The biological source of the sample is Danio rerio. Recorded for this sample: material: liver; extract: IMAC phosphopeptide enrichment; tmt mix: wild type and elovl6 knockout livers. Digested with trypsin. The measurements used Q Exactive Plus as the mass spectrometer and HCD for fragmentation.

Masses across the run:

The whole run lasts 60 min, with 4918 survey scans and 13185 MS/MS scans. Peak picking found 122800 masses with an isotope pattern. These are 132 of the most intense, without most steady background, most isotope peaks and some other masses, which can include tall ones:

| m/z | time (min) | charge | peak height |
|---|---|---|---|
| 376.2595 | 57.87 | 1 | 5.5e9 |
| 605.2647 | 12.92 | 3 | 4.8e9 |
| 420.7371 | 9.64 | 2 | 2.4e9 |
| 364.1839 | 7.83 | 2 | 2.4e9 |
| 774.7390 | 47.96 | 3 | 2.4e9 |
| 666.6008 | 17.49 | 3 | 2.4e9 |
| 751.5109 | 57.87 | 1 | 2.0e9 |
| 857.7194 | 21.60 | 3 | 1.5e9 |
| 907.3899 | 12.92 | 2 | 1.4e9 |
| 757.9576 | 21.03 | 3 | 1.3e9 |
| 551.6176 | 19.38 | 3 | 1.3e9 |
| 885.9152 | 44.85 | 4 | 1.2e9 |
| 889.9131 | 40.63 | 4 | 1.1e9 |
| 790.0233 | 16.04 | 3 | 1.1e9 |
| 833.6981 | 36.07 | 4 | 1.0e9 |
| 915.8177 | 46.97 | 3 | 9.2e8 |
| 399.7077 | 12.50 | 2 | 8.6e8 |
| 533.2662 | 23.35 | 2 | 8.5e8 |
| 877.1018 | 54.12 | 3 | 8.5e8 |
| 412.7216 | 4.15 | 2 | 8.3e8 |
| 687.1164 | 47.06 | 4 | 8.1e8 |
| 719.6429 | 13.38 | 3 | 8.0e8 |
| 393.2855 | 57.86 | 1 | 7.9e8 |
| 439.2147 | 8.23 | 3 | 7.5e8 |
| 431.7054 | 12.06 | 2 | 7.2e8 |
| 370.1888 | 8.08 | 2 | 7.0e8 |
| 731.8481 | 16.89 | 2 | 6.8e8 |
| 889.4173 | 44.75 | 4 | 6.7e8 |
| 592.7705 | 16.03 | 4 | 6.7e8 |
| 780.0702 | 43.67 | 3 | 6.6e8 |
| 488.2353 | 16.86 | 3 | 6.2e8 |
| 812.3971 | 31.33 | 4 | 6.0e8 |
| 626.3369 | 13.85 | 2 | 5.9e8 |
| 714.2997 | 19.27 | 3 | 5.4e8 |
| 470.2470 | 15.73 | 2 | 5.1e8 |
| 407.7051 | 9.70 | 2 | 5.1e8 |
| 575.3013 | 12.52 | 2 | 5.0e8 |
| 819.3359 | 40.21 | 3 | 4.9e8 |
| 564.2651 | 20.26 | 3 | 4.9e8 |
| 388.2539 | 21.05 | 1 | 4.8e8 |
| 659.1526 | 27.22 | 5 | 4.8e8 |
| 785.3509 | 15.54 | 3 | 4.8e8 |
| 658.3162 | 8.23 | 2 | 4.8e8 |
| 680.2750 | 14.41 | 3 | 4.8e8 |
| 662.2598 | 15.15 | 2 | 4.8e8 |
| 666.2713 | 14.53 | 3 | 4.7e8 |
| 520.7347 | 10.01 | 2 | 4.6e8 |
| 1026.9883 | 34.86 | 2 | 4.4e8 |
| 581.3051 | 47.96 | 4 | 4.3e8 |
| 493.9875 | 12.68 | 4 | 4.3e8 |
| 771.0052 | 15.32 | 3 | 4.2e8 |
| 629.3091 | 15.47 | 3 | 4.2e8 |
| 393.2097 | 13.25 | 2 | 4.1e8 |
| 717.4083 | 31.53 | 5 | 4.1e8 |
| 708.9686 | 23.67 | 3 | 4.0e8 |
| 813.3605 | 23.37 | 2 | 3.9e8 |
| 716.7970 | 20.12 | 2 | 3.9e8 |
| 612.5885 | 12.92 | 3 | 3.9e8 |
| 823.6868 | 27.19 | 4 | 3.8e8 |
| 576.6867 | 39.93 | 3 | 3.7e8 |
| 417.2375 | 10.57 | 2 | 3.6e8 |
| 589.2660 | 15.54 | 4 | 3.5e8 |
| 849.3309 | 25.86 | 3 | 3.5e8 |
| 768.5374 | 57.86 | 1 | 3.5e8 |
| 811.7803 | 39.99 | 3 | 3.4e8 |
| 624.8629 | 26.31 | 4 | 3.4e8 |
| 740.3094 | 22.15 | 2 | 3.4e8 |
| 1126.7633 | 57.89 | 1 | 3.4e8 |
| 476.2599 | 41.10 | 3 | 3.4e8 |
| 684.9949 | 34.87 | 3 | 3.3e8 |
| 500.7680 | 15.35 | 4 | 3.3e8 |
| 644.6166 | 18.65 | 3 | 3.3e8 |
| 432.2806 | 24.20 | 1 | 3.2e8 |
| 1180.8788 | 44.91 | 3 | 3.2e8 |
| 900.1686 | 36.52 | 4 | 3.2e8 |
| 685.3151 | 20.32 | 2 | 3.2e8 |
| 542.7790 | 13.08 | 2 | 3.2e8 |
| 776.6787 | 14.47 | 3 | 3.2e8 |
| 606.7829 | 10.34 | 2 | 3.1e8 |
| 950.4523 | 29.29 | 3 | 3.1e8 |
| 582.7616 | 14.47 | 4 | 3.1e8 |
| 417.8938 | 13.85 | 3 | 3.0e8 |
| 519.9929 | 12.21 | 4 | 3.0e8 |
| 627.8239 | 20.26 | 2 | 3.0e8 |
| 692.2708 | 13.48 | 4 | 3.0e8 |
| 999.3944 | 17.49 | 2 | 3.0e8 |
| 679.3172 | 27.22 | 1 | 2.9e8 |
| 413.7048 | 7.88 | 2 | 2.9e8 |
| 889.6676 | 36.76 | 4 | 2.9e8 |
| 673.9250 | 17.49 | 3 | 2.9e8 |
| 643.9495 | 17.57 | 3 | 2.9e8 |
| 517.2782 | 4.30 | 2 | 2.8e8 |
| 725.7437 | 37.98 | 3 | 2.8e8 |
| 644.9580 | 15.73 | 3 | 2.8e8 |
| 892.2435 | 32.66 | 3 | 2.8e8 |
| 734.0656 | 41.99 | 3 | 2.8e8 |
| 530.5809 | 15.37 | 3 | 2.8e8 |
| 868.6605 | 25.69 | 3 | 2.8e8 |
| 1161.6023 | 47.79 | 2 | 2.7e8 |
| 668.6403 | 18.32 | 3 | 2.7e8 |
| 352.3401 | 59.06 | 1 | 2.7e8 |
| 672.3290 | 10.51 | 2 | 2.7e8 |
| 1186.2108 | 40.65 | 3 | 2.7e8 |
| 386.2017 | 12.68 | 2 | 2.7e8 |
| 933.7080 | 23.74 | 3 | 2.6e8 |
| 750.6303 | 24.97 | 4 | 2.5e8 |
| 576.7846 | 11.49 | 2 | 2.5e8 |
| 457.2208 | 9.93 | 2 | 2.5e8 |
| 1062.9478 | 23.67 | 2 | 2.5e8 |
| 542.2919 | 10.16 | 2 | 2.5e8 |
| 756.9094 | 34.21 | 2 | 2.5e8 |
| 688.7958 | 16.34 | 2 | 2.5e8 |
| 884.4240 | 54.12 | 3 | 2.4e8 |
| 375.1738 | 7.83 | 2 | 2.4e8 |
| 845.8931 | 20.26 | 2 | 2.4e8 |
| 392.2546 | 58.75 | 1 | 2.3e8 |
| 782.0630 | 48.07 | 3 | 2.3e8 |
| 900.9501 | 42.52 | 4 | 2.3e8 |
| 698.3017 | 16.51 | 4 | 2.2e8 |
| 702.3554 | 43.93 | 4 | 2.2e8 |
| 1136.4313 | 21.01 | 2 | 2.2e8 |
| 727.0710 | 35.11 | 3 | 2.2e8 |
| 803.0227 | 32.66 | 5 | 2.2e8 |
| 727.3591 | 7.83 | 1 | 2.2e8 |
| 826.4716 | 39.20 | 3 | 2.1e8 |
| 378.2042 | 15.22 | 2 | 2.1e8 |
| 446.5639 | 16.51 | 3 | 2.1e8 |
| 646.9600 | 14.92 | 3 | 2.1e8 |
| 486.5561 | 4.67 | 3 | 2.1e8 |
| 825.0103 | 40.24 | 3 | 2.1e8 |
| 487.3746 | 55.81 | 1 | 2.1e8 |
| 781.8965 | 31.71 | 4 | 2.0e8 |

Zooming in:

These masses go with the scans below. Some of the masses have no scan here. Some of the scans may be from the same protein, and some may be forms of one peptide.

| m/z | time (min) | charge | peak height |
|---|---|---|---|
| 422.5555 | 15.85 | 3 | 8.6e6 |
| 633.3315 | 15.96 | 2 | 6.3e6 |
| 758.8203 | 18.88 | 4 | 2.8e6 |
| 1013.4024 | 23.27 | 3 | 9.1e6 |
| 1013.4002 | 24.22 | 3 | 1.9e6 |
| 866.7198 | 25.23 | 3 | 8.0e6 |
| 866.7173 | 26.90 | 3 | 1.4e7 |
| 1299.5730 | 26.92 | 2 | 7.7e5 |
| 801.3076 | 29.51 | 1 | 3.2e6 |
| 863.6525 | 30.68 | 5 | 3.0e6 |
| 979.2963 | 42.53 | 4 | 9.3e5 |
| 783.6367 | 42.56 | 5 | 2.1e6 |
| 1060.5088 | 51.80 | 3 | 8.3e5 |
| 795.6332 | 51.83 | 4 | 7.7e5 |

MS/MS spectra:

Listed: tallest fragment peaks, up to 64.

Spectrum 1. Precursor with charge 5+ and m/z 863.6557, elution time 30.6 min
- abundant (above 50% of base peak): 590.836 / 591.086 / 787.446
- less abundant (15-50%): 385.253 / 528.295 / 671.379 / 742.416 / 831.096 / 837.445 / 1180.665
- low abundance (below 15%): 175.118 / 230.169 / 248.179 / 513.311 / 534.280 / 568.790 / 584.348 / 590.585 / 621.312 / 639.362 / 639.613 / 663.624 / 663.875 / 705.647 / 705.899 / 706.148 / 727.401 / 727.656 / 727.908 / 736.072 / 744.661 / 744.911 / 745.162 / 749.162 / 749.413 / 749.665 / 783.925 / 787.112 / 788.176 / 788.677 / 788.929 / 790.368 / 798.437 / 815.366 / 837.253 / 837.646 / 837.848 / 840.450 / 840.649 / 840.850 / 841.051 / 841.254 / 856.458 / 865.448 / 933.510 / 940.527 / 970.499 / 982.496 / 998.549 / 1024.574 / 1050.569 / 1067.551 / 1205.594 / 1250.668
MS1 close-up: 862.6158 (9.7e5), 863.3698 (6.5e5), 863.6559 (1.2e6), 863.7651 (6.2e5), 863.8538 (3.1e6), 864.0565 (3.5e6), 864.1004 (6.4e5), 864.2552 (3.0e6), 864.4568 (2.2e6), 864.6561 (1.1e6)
Peptide: [TMT6plex]-K[TMT6plex]LSYAEVC[Carbamidomethyl]QRPPK[TMT6plex]DPPPPASSSS[Phospho]PNNASAQPLR
Estimated probability: 65%
Next best: [TMT6plex]-K[TMT6plex]LSYAEVC[Carbamidomethyl]QRPPK[TMT6plex]DPPPPASS[Phospho]SSPNNASAQPLR, 10%; [TMT6plex]-K[TMT6plex]LSYAEVC[Carbamidomethyl]QRPPK[TMT6plex]DPPPPAS[Phospho]SSSPNNASAQPLR, 5%; [TMT6plex]-K[TMT6plex]LS[Phospho]YAEVC[Carbamidomethyl]QRPPK[TMT6plex]DPPPPASSSSPNNASAQPLR, 5%
The peaks do not settle the modification site.
Fragment assignments for the first candidate: 787.446 is b14+++, 385.253 is y3, 671.379 is y6, 1180.665 is b14++, 742.416 is y7, 534.280 is y10++, 175.118 is y1, 856.458 is y8, 1067.551 is y10, 584.348 is y5, 998.549 is b21+++, 513.311 is y4, 230.169 is tag ion, 568.790 is y11-H3PO4++, 970.499 is y9, 940.527 is b19+++

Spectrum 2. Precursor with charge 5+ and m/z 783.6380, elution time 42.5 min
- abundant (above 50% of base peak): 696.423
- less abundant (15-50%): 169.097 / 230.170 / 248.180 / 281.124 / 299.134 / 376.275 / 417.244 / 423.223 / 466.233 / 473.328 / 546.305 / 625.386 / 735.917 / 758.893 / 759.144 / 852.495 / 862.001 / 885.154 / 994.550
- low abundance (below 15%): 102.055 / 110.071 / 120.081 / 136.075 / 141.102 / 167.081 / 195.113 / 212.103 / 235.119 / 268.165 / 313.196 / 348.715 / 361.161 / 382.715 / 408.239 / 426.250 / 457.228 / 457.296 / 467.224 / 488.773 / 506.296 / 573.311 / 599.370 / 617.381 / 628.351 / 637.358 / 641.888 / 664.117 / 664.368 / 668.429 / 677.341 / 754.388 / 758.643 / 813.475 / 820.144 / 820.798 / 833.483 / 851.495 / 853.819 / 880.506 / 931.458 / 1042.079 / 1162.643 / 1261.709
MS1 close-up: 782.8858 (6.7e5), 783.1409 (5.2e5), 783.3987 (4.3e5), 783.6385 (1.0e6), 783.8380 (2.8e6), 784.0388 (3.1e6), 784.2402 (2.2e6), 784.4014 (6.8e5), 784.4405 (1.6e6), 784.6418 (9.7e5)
Peptide: [TMT6plex]-INPAAPSNPAVPPPTLPK[TMT6plex]PAATPPLDPHGS[Phospho]PK[TMT6plex]
Estimated probability: 90%
Fragment assignments: 696.423 is b5, 473.328 is y2, 466.233 is y6++, 994.550 is b8, 299.134 is int(PSN), 281.124 is int(PSN-H2O), 230.170 is tag ion, 417.244 is y6-H3PO4++, 376.275 is y1, 625.386 is b4, 169.097 is int(PA), 423.223 is int(PPLD), 885.154 is y21+++, 1261.709 is b11, 457.296 is b2, 110.071 is immonium H, 235.119 is int(PH), 833.483 is y6-H3PO4, 467.224 is int(PSNPA), 931.458 is y6, 599.370 is y4-H3PO4, 141.102 is int(PA-CO), 457.228 is y6-H2O++, 195.113 is int(PP), 628.351 is y10-H3PO4++, 268.165 is int(PAV), 1162.643 is b10, 212.103 is int(NP), 677.341 is y10++, 506.296 is int(PPPTL), 880.506 is b7, 668.429 is a5

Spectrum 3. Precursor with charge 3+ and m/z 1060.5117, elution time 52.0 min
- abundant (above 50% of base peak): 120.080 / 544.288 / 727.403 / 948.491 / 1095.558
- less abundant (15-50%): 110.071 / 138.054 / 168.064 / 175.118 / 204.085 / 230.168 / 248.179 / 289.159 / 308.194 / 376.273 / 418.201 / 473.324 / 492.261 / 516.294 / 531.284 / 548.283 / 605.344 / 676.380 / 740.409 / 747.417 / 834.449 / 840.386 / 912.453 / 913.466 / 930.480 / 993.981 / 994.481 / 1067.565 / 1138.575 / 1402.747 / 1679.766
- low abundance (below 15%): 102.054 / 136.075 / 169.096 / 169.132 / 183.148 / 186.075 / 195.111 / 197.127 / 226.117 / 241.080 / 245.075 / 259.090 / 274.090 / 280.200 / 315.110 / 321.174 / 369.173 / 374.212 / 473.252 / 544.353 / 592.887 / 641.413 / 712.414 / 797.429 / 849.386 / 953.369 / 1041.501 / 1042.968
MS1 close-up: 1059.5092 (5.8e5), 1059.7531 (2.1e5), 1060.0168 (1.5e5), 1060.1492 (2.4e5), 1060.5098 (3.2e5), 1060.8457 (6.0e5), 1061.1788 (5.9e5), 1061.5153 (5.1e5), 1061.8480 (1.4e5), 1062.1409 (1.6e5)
Peptide: [TMT6plex]-FDLAASNFPPLPGC[Carbamidomethyl]SAS[Phospho]PQGEPVLENR
Estimated probability: 85%
Next best: [TMT6plex]-FDLAASNFPPLPGC[Carbamidomethyl]S[Phospho]ASPQGEPVLENR, 10%
The peaks do not settle the modification site.
Fragment assignments for the first candidate: 1095.558 is b8, 727.403 is y6, 948.491 is b7, 120.080 is immonium F, 1138.575 is y10, 230.168 is tag ion, 676.380 is b4, 994.481 is y19-H3PO4++ M+1, 289.159 is y2, 747.417 is b5, 840.386 is y16-H3PO4++, 308.194 is int(PPL), 913.466 is y8, 993.981 is y19-H3PO4++, 531.284 is y4, 492.261 is b2, 1067.565 is a8, 834.449 is b6, 605.344 is b3, 418.201 is y3, 930.480 is b7-H2O, 175.118 is y1, 1402.747 is b11, 1679.766 is y16-H3PO4, 102.054 is immonium E, 169.132 is int(PV-CO), 1042.968 is y19++, 226.117 is int(PQ), 195.111 is int(PP), 197.127 is int(PV), 315.110 is int(PGC[Carbamidomethyl])

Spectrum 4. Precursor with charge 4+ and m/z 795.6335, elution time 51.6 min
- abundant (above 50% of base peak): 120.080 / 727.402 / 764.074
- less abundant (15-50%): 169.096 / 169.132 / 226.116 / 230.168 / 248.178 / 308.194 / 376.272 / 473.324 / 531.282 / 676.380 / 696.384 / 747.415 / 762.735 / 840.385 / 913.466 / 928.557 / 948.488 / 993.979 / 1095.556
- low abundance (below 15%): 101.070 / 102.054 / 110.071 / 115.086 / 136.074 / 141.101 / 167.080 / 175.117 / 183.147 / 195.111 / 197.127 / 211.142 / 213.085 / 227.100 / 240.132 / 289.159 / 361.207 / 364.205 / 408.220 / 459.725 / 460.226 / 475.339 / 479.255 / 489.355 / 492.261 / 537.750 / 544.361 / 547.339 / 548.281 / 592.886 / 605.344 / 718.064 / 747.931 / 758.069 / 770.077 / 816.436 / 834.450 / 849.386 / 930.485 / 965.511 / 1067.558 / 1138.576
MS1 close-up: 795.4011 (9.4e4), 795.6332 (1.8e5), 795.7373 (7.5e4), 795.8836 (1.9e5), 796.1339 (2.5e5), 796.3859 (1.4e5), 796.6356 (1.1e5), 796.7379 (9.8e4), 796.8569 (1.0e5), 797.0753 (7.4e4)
Same neutral mass as scan 3, in a different charge state and at about the same time. Shared peaks include scan 3's b7, b8, y1, y2, y4, y6, y8 and y10.
Peptide: [TMT6plex]-FDLAASNFPPLPGC[Carbamidomethyl]SAS[Phospho]PQGEPVLENR
Estimated probability: 80%
Next best: [TMT6plex]-FDLAASNFPPLPGC[Carbamidomethyl]S[Phospho]ASPQGEPVLENR, 15%
The peaks do not settle the modification site.
Fragment assignments for the first candidate: 120.080 is immonium F, 727.402 is y6, 948.488 is b7, 230.168 is tag ion, 747.415 is b5, 676.380 is b4, 1095.556 is b8, 993.979 is y19-H3PO4++, 913.466 is y8, 840.385 is y16-H3PO4++, 308.194 is int(PPL), 531.282 is y4, 834.450 is b6, 289.159 is y2, 1138.576 is y10, 605.344 is b3, 492.261 is b2, 364.205 is y6++, 816.436 is b6-H2O, 1067.558 is a8, 175.117 is y1, 930.485 is b7-H2O, 102.054 is immonium E, 101.070 is immonium Q

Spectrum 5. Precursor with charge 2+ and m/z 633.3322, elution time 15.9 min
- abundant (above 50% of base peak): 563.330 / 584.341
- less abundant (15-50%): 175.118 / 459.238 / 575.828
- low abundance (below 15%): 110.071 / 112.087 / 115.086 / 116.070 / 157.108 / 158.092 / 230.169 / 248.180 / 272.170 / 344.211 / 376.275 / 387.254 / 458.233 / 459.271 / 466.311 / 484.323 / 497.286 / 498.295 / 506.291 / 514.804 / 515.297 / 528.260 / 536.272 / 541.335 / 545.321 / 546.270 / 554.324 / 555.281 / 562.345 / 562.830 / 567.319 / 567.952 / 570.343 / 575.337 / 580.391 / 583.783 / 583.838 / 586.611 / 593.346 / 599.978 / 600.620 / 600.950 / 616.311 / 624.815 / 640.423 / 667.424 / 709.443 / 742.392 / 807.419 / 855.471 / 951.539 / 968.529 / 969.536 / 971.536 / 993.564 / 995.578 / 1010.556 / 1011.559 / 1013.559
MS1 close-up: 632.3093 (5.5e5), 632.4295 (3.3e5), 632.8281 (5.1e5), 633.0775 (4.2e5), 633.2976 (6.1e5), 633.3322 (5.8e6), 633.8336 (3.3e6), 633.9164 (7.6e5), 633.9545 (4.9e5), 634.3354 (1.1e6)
Peptide: [TMT6plex]-NDS[Phospho]PVLRR
Estimated probability: 95%
Fragment assignments: 584.341 is precursor-H3PO4++, 459.238 is b2, 175.118 is y1, 709.443 is y6-H3PO4, 528.260 is b3-H3PO4, 230.169 is tag ion, 112.087 is immonium R-NH3, 640.423 is y5, 344.211 is b1, 993.564 is b7-H3PO4, 624.815 is precursor-NH3++, 807.419 is y6, 546.270 is b7++, 497.286 is b7-H3PO4++, 158.092 is y1-NH3, 157.108 is y1-H2O, 466.311 is int(PVLR)

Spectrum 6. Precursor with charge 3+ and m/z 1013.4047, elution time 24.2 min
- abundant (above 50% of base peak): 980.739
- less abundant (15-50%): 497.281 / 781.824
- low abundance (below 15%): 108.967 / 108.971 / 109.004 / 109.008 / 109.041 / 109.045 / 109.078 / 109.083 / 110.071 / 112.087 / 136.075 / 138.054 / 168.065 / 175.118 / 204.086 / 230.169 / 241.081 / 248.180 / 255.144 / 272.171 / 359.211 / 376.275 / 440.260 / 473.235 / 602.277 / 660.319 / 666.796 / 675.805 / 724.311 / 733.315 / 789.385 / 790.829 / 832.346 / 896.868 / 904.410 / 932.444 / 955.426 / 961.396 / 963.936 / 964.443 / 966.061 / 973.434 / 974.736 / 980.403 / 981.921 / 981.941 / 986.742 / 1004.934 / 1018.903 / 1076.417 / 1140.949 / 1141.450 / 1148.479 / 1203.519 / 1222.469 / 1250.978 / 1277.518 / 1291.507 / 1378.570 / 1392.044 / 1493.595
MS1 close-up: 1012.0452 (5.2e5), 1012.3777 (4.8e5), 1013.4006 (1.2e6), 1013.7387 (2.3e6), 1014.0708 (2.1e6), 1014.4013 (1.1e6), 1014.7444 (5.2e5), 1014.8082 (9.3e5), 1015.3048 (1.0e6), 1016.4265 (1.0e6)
Peptide: [TMT6plex]-ETMS[Phospho]EREEEDDTEEDDYEGPAPR
Estimated probability: 75%
Next best: [TMT6plex]-ET[Phospho]MSEREEEDDTEEDDYEGPAPR, 20%
The peaks do not settle the modification site.
Fragment assignments for the first candidate: 980.739 is precursor-H3PO4+++, 497.281 is y5, 781.824 is b11-H3PO4++, 789.385 is y7, 724.311 is b10-H3PO4++, 904.410 is y8, 1378.570 is y12, 255.144 is y2-NH3, 230.169 is tag ion, 660.319 is b4-H3PO4, 1018.903 is b15-H3PO4++, 359.211 is b1, 1222.469 is b18-H3PO4++, 175.118 is y1, 1493.595 is y13, 1141.450 is y19++ M+1, 272.171 is y2, 602.277 is b8-H3PO4++, 1148.479 is y10, 473.235 is b6-H3PO4++, 896.868 is b13-H3PO4++, 666.796 is b9-H3PO4++, 1140.949 is y19++, 961.396 is b14-H3PO4++, 1250.978 is b19-H3PO4++, 112.087 is immonium R-NH3, 1291.507 is y22-H3PO4++, 440.260 is y4, 136.075 is immonium Y, 832.346 is b12-H3PO4++, 1277.518 is y11

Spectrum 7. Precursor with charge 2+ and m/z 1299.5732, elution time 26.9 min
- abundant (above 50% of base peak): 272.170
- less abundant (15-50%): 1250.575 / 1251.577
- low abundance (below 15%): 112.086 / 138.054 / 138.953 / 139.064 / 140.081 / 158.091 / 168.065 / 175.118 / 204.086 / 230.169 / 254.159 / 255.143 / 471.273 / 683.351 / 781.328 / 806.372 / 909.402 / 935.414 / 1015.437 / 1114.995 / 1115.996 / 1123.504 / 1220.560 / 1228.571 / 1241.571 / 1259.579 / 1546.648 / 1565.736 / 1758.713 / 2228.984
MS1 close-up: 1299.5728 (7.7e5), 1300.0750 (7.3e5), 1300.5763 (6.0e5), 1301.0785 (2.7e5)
Peptide: [TMT6plex]-TAS[Phospho]PDRYSPYTDEQYQDPR
Estimated probability: 80%
Next best: [TMT6plex]-T[Phospho]ASPDRYSPYTDEQYQDPR, 5%
The peaks do not settle the modification site.
Fragment assignments for the first candidate: 272.170 is y2, 1250.575 is precursor-H3PO4++, 175.118 is y1, 2228.984 is b17-H3PO4, 255.143 is y2-NH3, 935.414 is y7, 471.273 is b3-H3PO4, 254.159 is y2-H2O, 1565.736 is b12-H3PO4, 158.091 is y1-NH3, 1114.995 is b17-H3PO4++, 683.351 is b5-H3PO4, 112.086 is immonium R-NH3, 230.169 is tag ion, 781.328 is b5, 1015.437 is y16++, 909.402 is y14++, 806.372 is y6

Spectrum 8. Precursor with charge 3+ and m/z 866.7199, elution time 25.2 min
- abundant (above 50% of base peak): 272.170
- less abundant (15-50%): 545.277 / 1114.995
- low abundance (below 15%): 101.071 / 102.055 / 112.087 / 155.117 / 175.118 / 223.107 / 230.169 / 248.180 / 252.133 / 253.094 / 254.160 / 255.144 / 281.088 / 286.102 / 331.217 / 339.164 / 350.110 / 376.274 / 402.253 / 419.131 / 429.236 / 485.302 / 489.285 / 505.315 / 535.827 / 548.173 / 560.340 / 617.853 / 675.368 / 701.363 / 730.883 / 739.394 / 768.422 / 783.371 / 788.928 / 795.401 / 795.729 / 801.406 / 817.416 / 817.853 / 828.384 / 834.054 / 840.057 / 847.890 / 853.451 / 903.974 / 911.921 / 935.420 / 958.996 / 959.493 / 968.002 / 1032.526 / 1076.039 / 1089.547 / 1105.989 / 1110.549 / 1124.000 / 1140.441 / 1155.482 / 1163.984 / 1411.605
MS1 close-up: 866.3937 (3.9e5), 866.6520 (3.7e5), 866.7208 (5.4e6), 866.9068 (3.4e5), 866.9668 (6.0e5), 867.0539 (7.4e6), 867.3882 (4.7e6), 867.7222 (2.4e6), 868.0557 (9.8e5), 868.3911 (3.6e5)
Peptide: [TMT6plex]-TASPDRYS[Phospho]PYTDEQYQDPR
Estimated probability: 99%
Fragment assignments: 272.170 is y2, 545.277 is b8-H3PO4++, 1114.995 is b17-H3PO4++, 834.054 is precursor-H3PO4+++, 175.118 is y1, 230.169 is tag ion, 1163.984 is b17++, 783.371 is b12-H3PO4++, 1089.547 is b8-H3PO4, 701.363 is b5, 1411.605 is y11, 255.144 is y2-NH3, 429.236 is b6++, 489.285 is b3, 102.055 is immonium E, 911.921 is b14-H3PO4++, 254.160 is y2-H2O, 935.420 is y7, 402.253 is b2, 331.217 is b1, 112.087 is immonium R-NH3, 847.890 is b13-H3PO4++, 101.071 is immonium Q

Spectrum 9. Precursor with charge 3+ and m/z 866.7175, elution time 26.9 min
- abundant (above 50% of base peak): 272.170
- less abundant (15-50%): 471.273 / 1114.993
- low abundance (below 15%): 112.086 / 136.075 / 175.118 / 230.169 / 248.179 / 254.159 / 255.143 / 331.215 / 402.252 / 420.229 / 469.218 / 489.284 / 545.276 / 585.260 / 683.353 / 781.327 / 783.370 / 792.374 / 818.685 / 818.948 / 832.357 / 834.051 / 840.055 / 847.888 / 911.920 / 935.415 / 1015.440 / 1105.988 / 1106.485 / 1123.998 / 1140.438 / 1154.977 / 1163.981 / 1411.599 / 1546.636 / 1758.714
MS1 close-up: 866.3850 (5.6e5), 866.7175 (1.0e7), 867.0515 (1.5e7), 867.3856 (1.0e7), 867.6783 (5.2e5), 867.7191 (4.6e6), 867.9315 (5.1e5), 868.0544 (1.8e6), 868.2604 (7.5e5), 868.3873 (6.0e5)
The same precursor as scan 8, but 2 min later. A modification may sit on another residue here, which would move the fragments between the two sites. Recurring here: that scan's b1, b2, b17++, y1, y2, y7 and y11.
Peptide: [TMT6plex]-TAS[Phospho]PDRYSPYTDEQYQDPR
Estimated probability: 99%
Fragment assignments: 272.170 is y2, 1114.993 is b17-H3PO4++, 471.273 is b3-H3PO4, 175.118 is y1, 834.051 is precursor-H3PO4+++, 1163.981 is b17++, 255.143 is y2-NH3, 783.370 is b12-H3PO4++, 1015.440 is y16++, 230.169 is tag ion, 254.159 is y2-H2O, 331.215 is b1, 911.920 is b14-H3PO4++, 683.353 is b5-H3PO4, 136.075 is immonium Y, 402.252 is b2, 935.415 is y7, 832.357 is b12++, 1154.977 is b17-H2O++, 469.218 is b6++, 420.229 is b6-H3PO4++, 585.260 is b8-H2O++, 847.888 is b13-H3PO4++, 781.327 is b5, 545.276 is b8-H3PO4++, 112.086 is immonium R-NH3, 1411.599 is y11

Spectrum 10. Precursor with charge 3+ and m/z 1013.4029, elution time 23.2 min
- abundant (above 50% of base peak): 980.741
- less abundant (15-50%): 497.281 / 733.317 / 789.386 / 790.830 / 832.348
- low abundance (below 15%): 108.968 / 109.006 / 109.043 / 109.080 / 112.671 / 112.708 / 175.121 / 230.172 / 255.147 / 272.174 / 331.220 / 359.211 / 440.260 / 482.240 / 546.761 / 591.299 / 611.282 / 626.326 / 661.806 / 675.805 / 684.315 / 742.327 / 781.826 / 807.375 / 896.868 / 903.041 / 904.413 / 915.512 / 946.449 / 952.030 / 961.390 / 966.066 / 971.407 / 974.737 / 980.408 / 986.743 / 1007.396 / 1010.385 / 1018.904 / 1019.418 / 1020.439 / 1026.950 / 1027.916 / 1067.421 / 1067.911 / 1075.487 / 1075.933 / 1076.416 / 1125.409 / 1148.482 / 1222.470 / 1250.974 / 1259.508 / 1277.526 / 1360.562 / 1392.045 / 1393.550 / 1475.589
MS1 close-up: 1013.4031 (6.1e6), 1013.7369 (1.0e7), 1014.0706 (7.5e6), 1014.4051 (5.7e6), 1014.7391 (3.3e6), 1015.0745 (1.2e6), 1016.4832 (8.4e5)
Peptide: [TMT6plex]-ETMSEREEEDDT[Phospho]EEDDYEGPAPR
Estimated probability: 99%
Fragment assignments: 980.741 is precursor-H3PO4+++, 733.317 is b10++, 497.281 is y5, 790.830 is b11++, 789.386 is y7, 832.348 is b12-H3PO4++, 1076.416 is b16-H3PO4++, 904.413 is y8, 1277.526 is y11, 1018.904 is b15-H3PO4++, 1222.470 is b18-H3PO4++, 1360.562 is y12-H3PO4, 255.147 is y2-NH3, 675.805 is b9++, 272.174 is y2, 359.211 is b1, 1475.589 is y13-H3PO4, 896.868 is b13-H3PO4++, 1148.482 is y10, 611.282 is b8++, 482.240 is b6++, 807.375 is b5, 961.390 is b14-H3PO4++, 1007.396 is precursor-H2O+++, 440.260 is y4, 1125.409 is b16++, 781.826 is b11-H2O++, 626.326 is y6, 175.121 is y1, 591.299 is b3, 1250.974 is b19-H3PO4++, 331.220 is a1, 946.449 is b6-NH3, 1067.421 is y18-H3PO4++, 546.761 is b7++, 1075.487 is b7-NH3, 1259.508 is y11-H2O, 1010.385 is b14++

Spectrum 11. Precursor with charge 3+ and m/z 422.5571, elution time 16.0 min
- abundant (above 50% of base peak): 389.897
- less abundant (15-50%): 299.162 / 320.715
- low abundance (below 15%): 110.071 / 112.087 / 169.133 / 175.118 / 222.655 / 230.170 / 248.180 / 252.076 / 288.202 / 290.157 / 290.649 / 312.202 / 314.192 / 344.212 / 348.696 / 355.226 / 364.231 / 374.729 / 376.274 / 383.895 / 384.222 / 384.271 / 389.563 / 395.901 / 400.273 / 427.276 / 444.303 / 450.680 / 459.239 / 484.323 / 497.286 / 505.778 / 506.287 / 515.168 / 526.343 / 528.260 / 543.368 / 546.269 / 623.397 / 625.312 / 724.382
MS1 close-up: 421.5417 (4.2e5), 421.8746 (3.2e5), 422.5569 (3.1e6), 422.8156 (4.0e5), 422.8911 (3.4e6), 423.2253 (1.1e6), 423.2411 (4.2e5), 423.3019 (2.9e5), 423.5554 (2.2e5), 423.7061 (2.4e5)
The same neutral mass as scan 5, in a different charge state and at about the same time. Recurring here: scan 5's b1, b2, b7++ and y1.
Peptide: [TMT6plex]-NDS[Phospho]PVLRR
Estimated probability: 99%
Fragment assignments: 389.897 is precursor-H3PO4+++, 320.715 is y5++, 175.118 is y1, 528.260 is b3-H3PO4, 427.276 is y3-NH3, 459.239 is b2, 230.170 is tag ion, 526.343 is y4-NH3, 112.087 is immonium R-NH3, 355.226 is y6-H3PO4++, 344.212 is b1, 497.286 is b7-H3PO4++, 625.312 is b4-H3PO4, 444.303 is y3, 222.655 is y3++, 312.202 is y5-NH3++, 314.192 is y2-NH3, 724.382 is b5-H3PO4, 546.269 is b7++, 543.368 is y4, 623.397 is y5-NH3

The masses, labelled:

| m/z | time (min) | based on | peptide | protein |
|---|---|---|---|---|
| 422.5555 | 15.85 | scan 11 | [TMT6plex]-NDS[Phospho]PVLRR | pard3ba |
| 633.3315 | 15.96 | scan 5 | [TMT6plex]-NDS[Phospho]PVLRR | pard3ba |
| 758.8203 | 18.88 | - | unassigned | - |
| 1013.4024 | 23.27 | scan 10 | [TMT6plex]-ETMSEREEEDDT[Phospho]EEDDYEGPAPR | tjp1a |
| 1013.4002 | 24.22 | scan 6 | [TMT6plex]-ETMS[Phospho]EREEEDDTEEDDYEGPAPR (site uncertain) | tjp1a |
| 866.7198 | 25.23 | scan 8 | [TMT6plex]-TASPDRYS[Phospho]PYTDEQYQDPR | pard3ba |
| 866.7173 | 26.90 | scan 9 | [TMT6plex]-TAS[Phospho]PDRYSPYTDEQYQDPR | pard3ba |
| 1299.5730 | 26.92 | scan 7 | [TMT6plex]-TAS[Phospho]PDRYSPYTDEQYQDPR (site uncertain) | pard3ba |
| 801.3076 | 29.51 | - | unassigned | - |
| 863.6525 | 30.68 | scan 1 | [TMT6plex]-K[TMT6plex]LSYAEVC[Carbamidomethyl]QRPPK[TMT6plex]DPPPPASSSS[Phospho]PNNASAQPLR (site uncertain) | larp4aa |
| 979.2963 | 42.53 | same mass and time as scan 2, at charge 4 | [TMT6plex]-INPAAPSNPAVPPPTLPK[TMT6plex]PAATPPLDPHGS[Phospho]PK[TMT6plex] | tjp1a |
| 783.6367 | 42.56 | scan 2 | [TMT6plex]-INPAAPSNPAVPPPTLPK[TMT6plex]PAATPPLDPHGS[Phospho]PK[TMT6plex] | tjp1a |
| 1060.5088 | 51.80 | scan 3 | [TMT6plex]-FDLAASNFPPLPGC[Carbamidomethyl]SAS[Phospho]PQGEPVLENR (site uncertain) | larp4aa |
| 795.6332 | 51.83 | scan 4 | [TMT6plex]-FDLAASNFPPLPGC[Carbamidomethyl]SAS[Phospho]PQGEPVLENR (site uncertain) | larp4aa |

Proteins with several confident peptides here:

- Scans 1, 3 and 4: 2 peptides of La ribonucleoprotein 4Aa (larp4aa, E9QDP4). These scans cover residues 515-541 and 663-695 of its 787 residues.
- Scans 2, 6 and 10: 2 peptides of Zona occludens protein 1 (tjp1a, A0A8M2BG85). These scans cover residues 198-220 and 1408-1439 of its 1722 residues.
- Scans 5, 7, 8, 9 and 11: 2 peptides of Par-3 family cell polarity regulator beta a isoform X1 (pard3ba, A0A8M6YYR6). These scans cover residues 628-635 and 1172-1190 of its 1199 residues.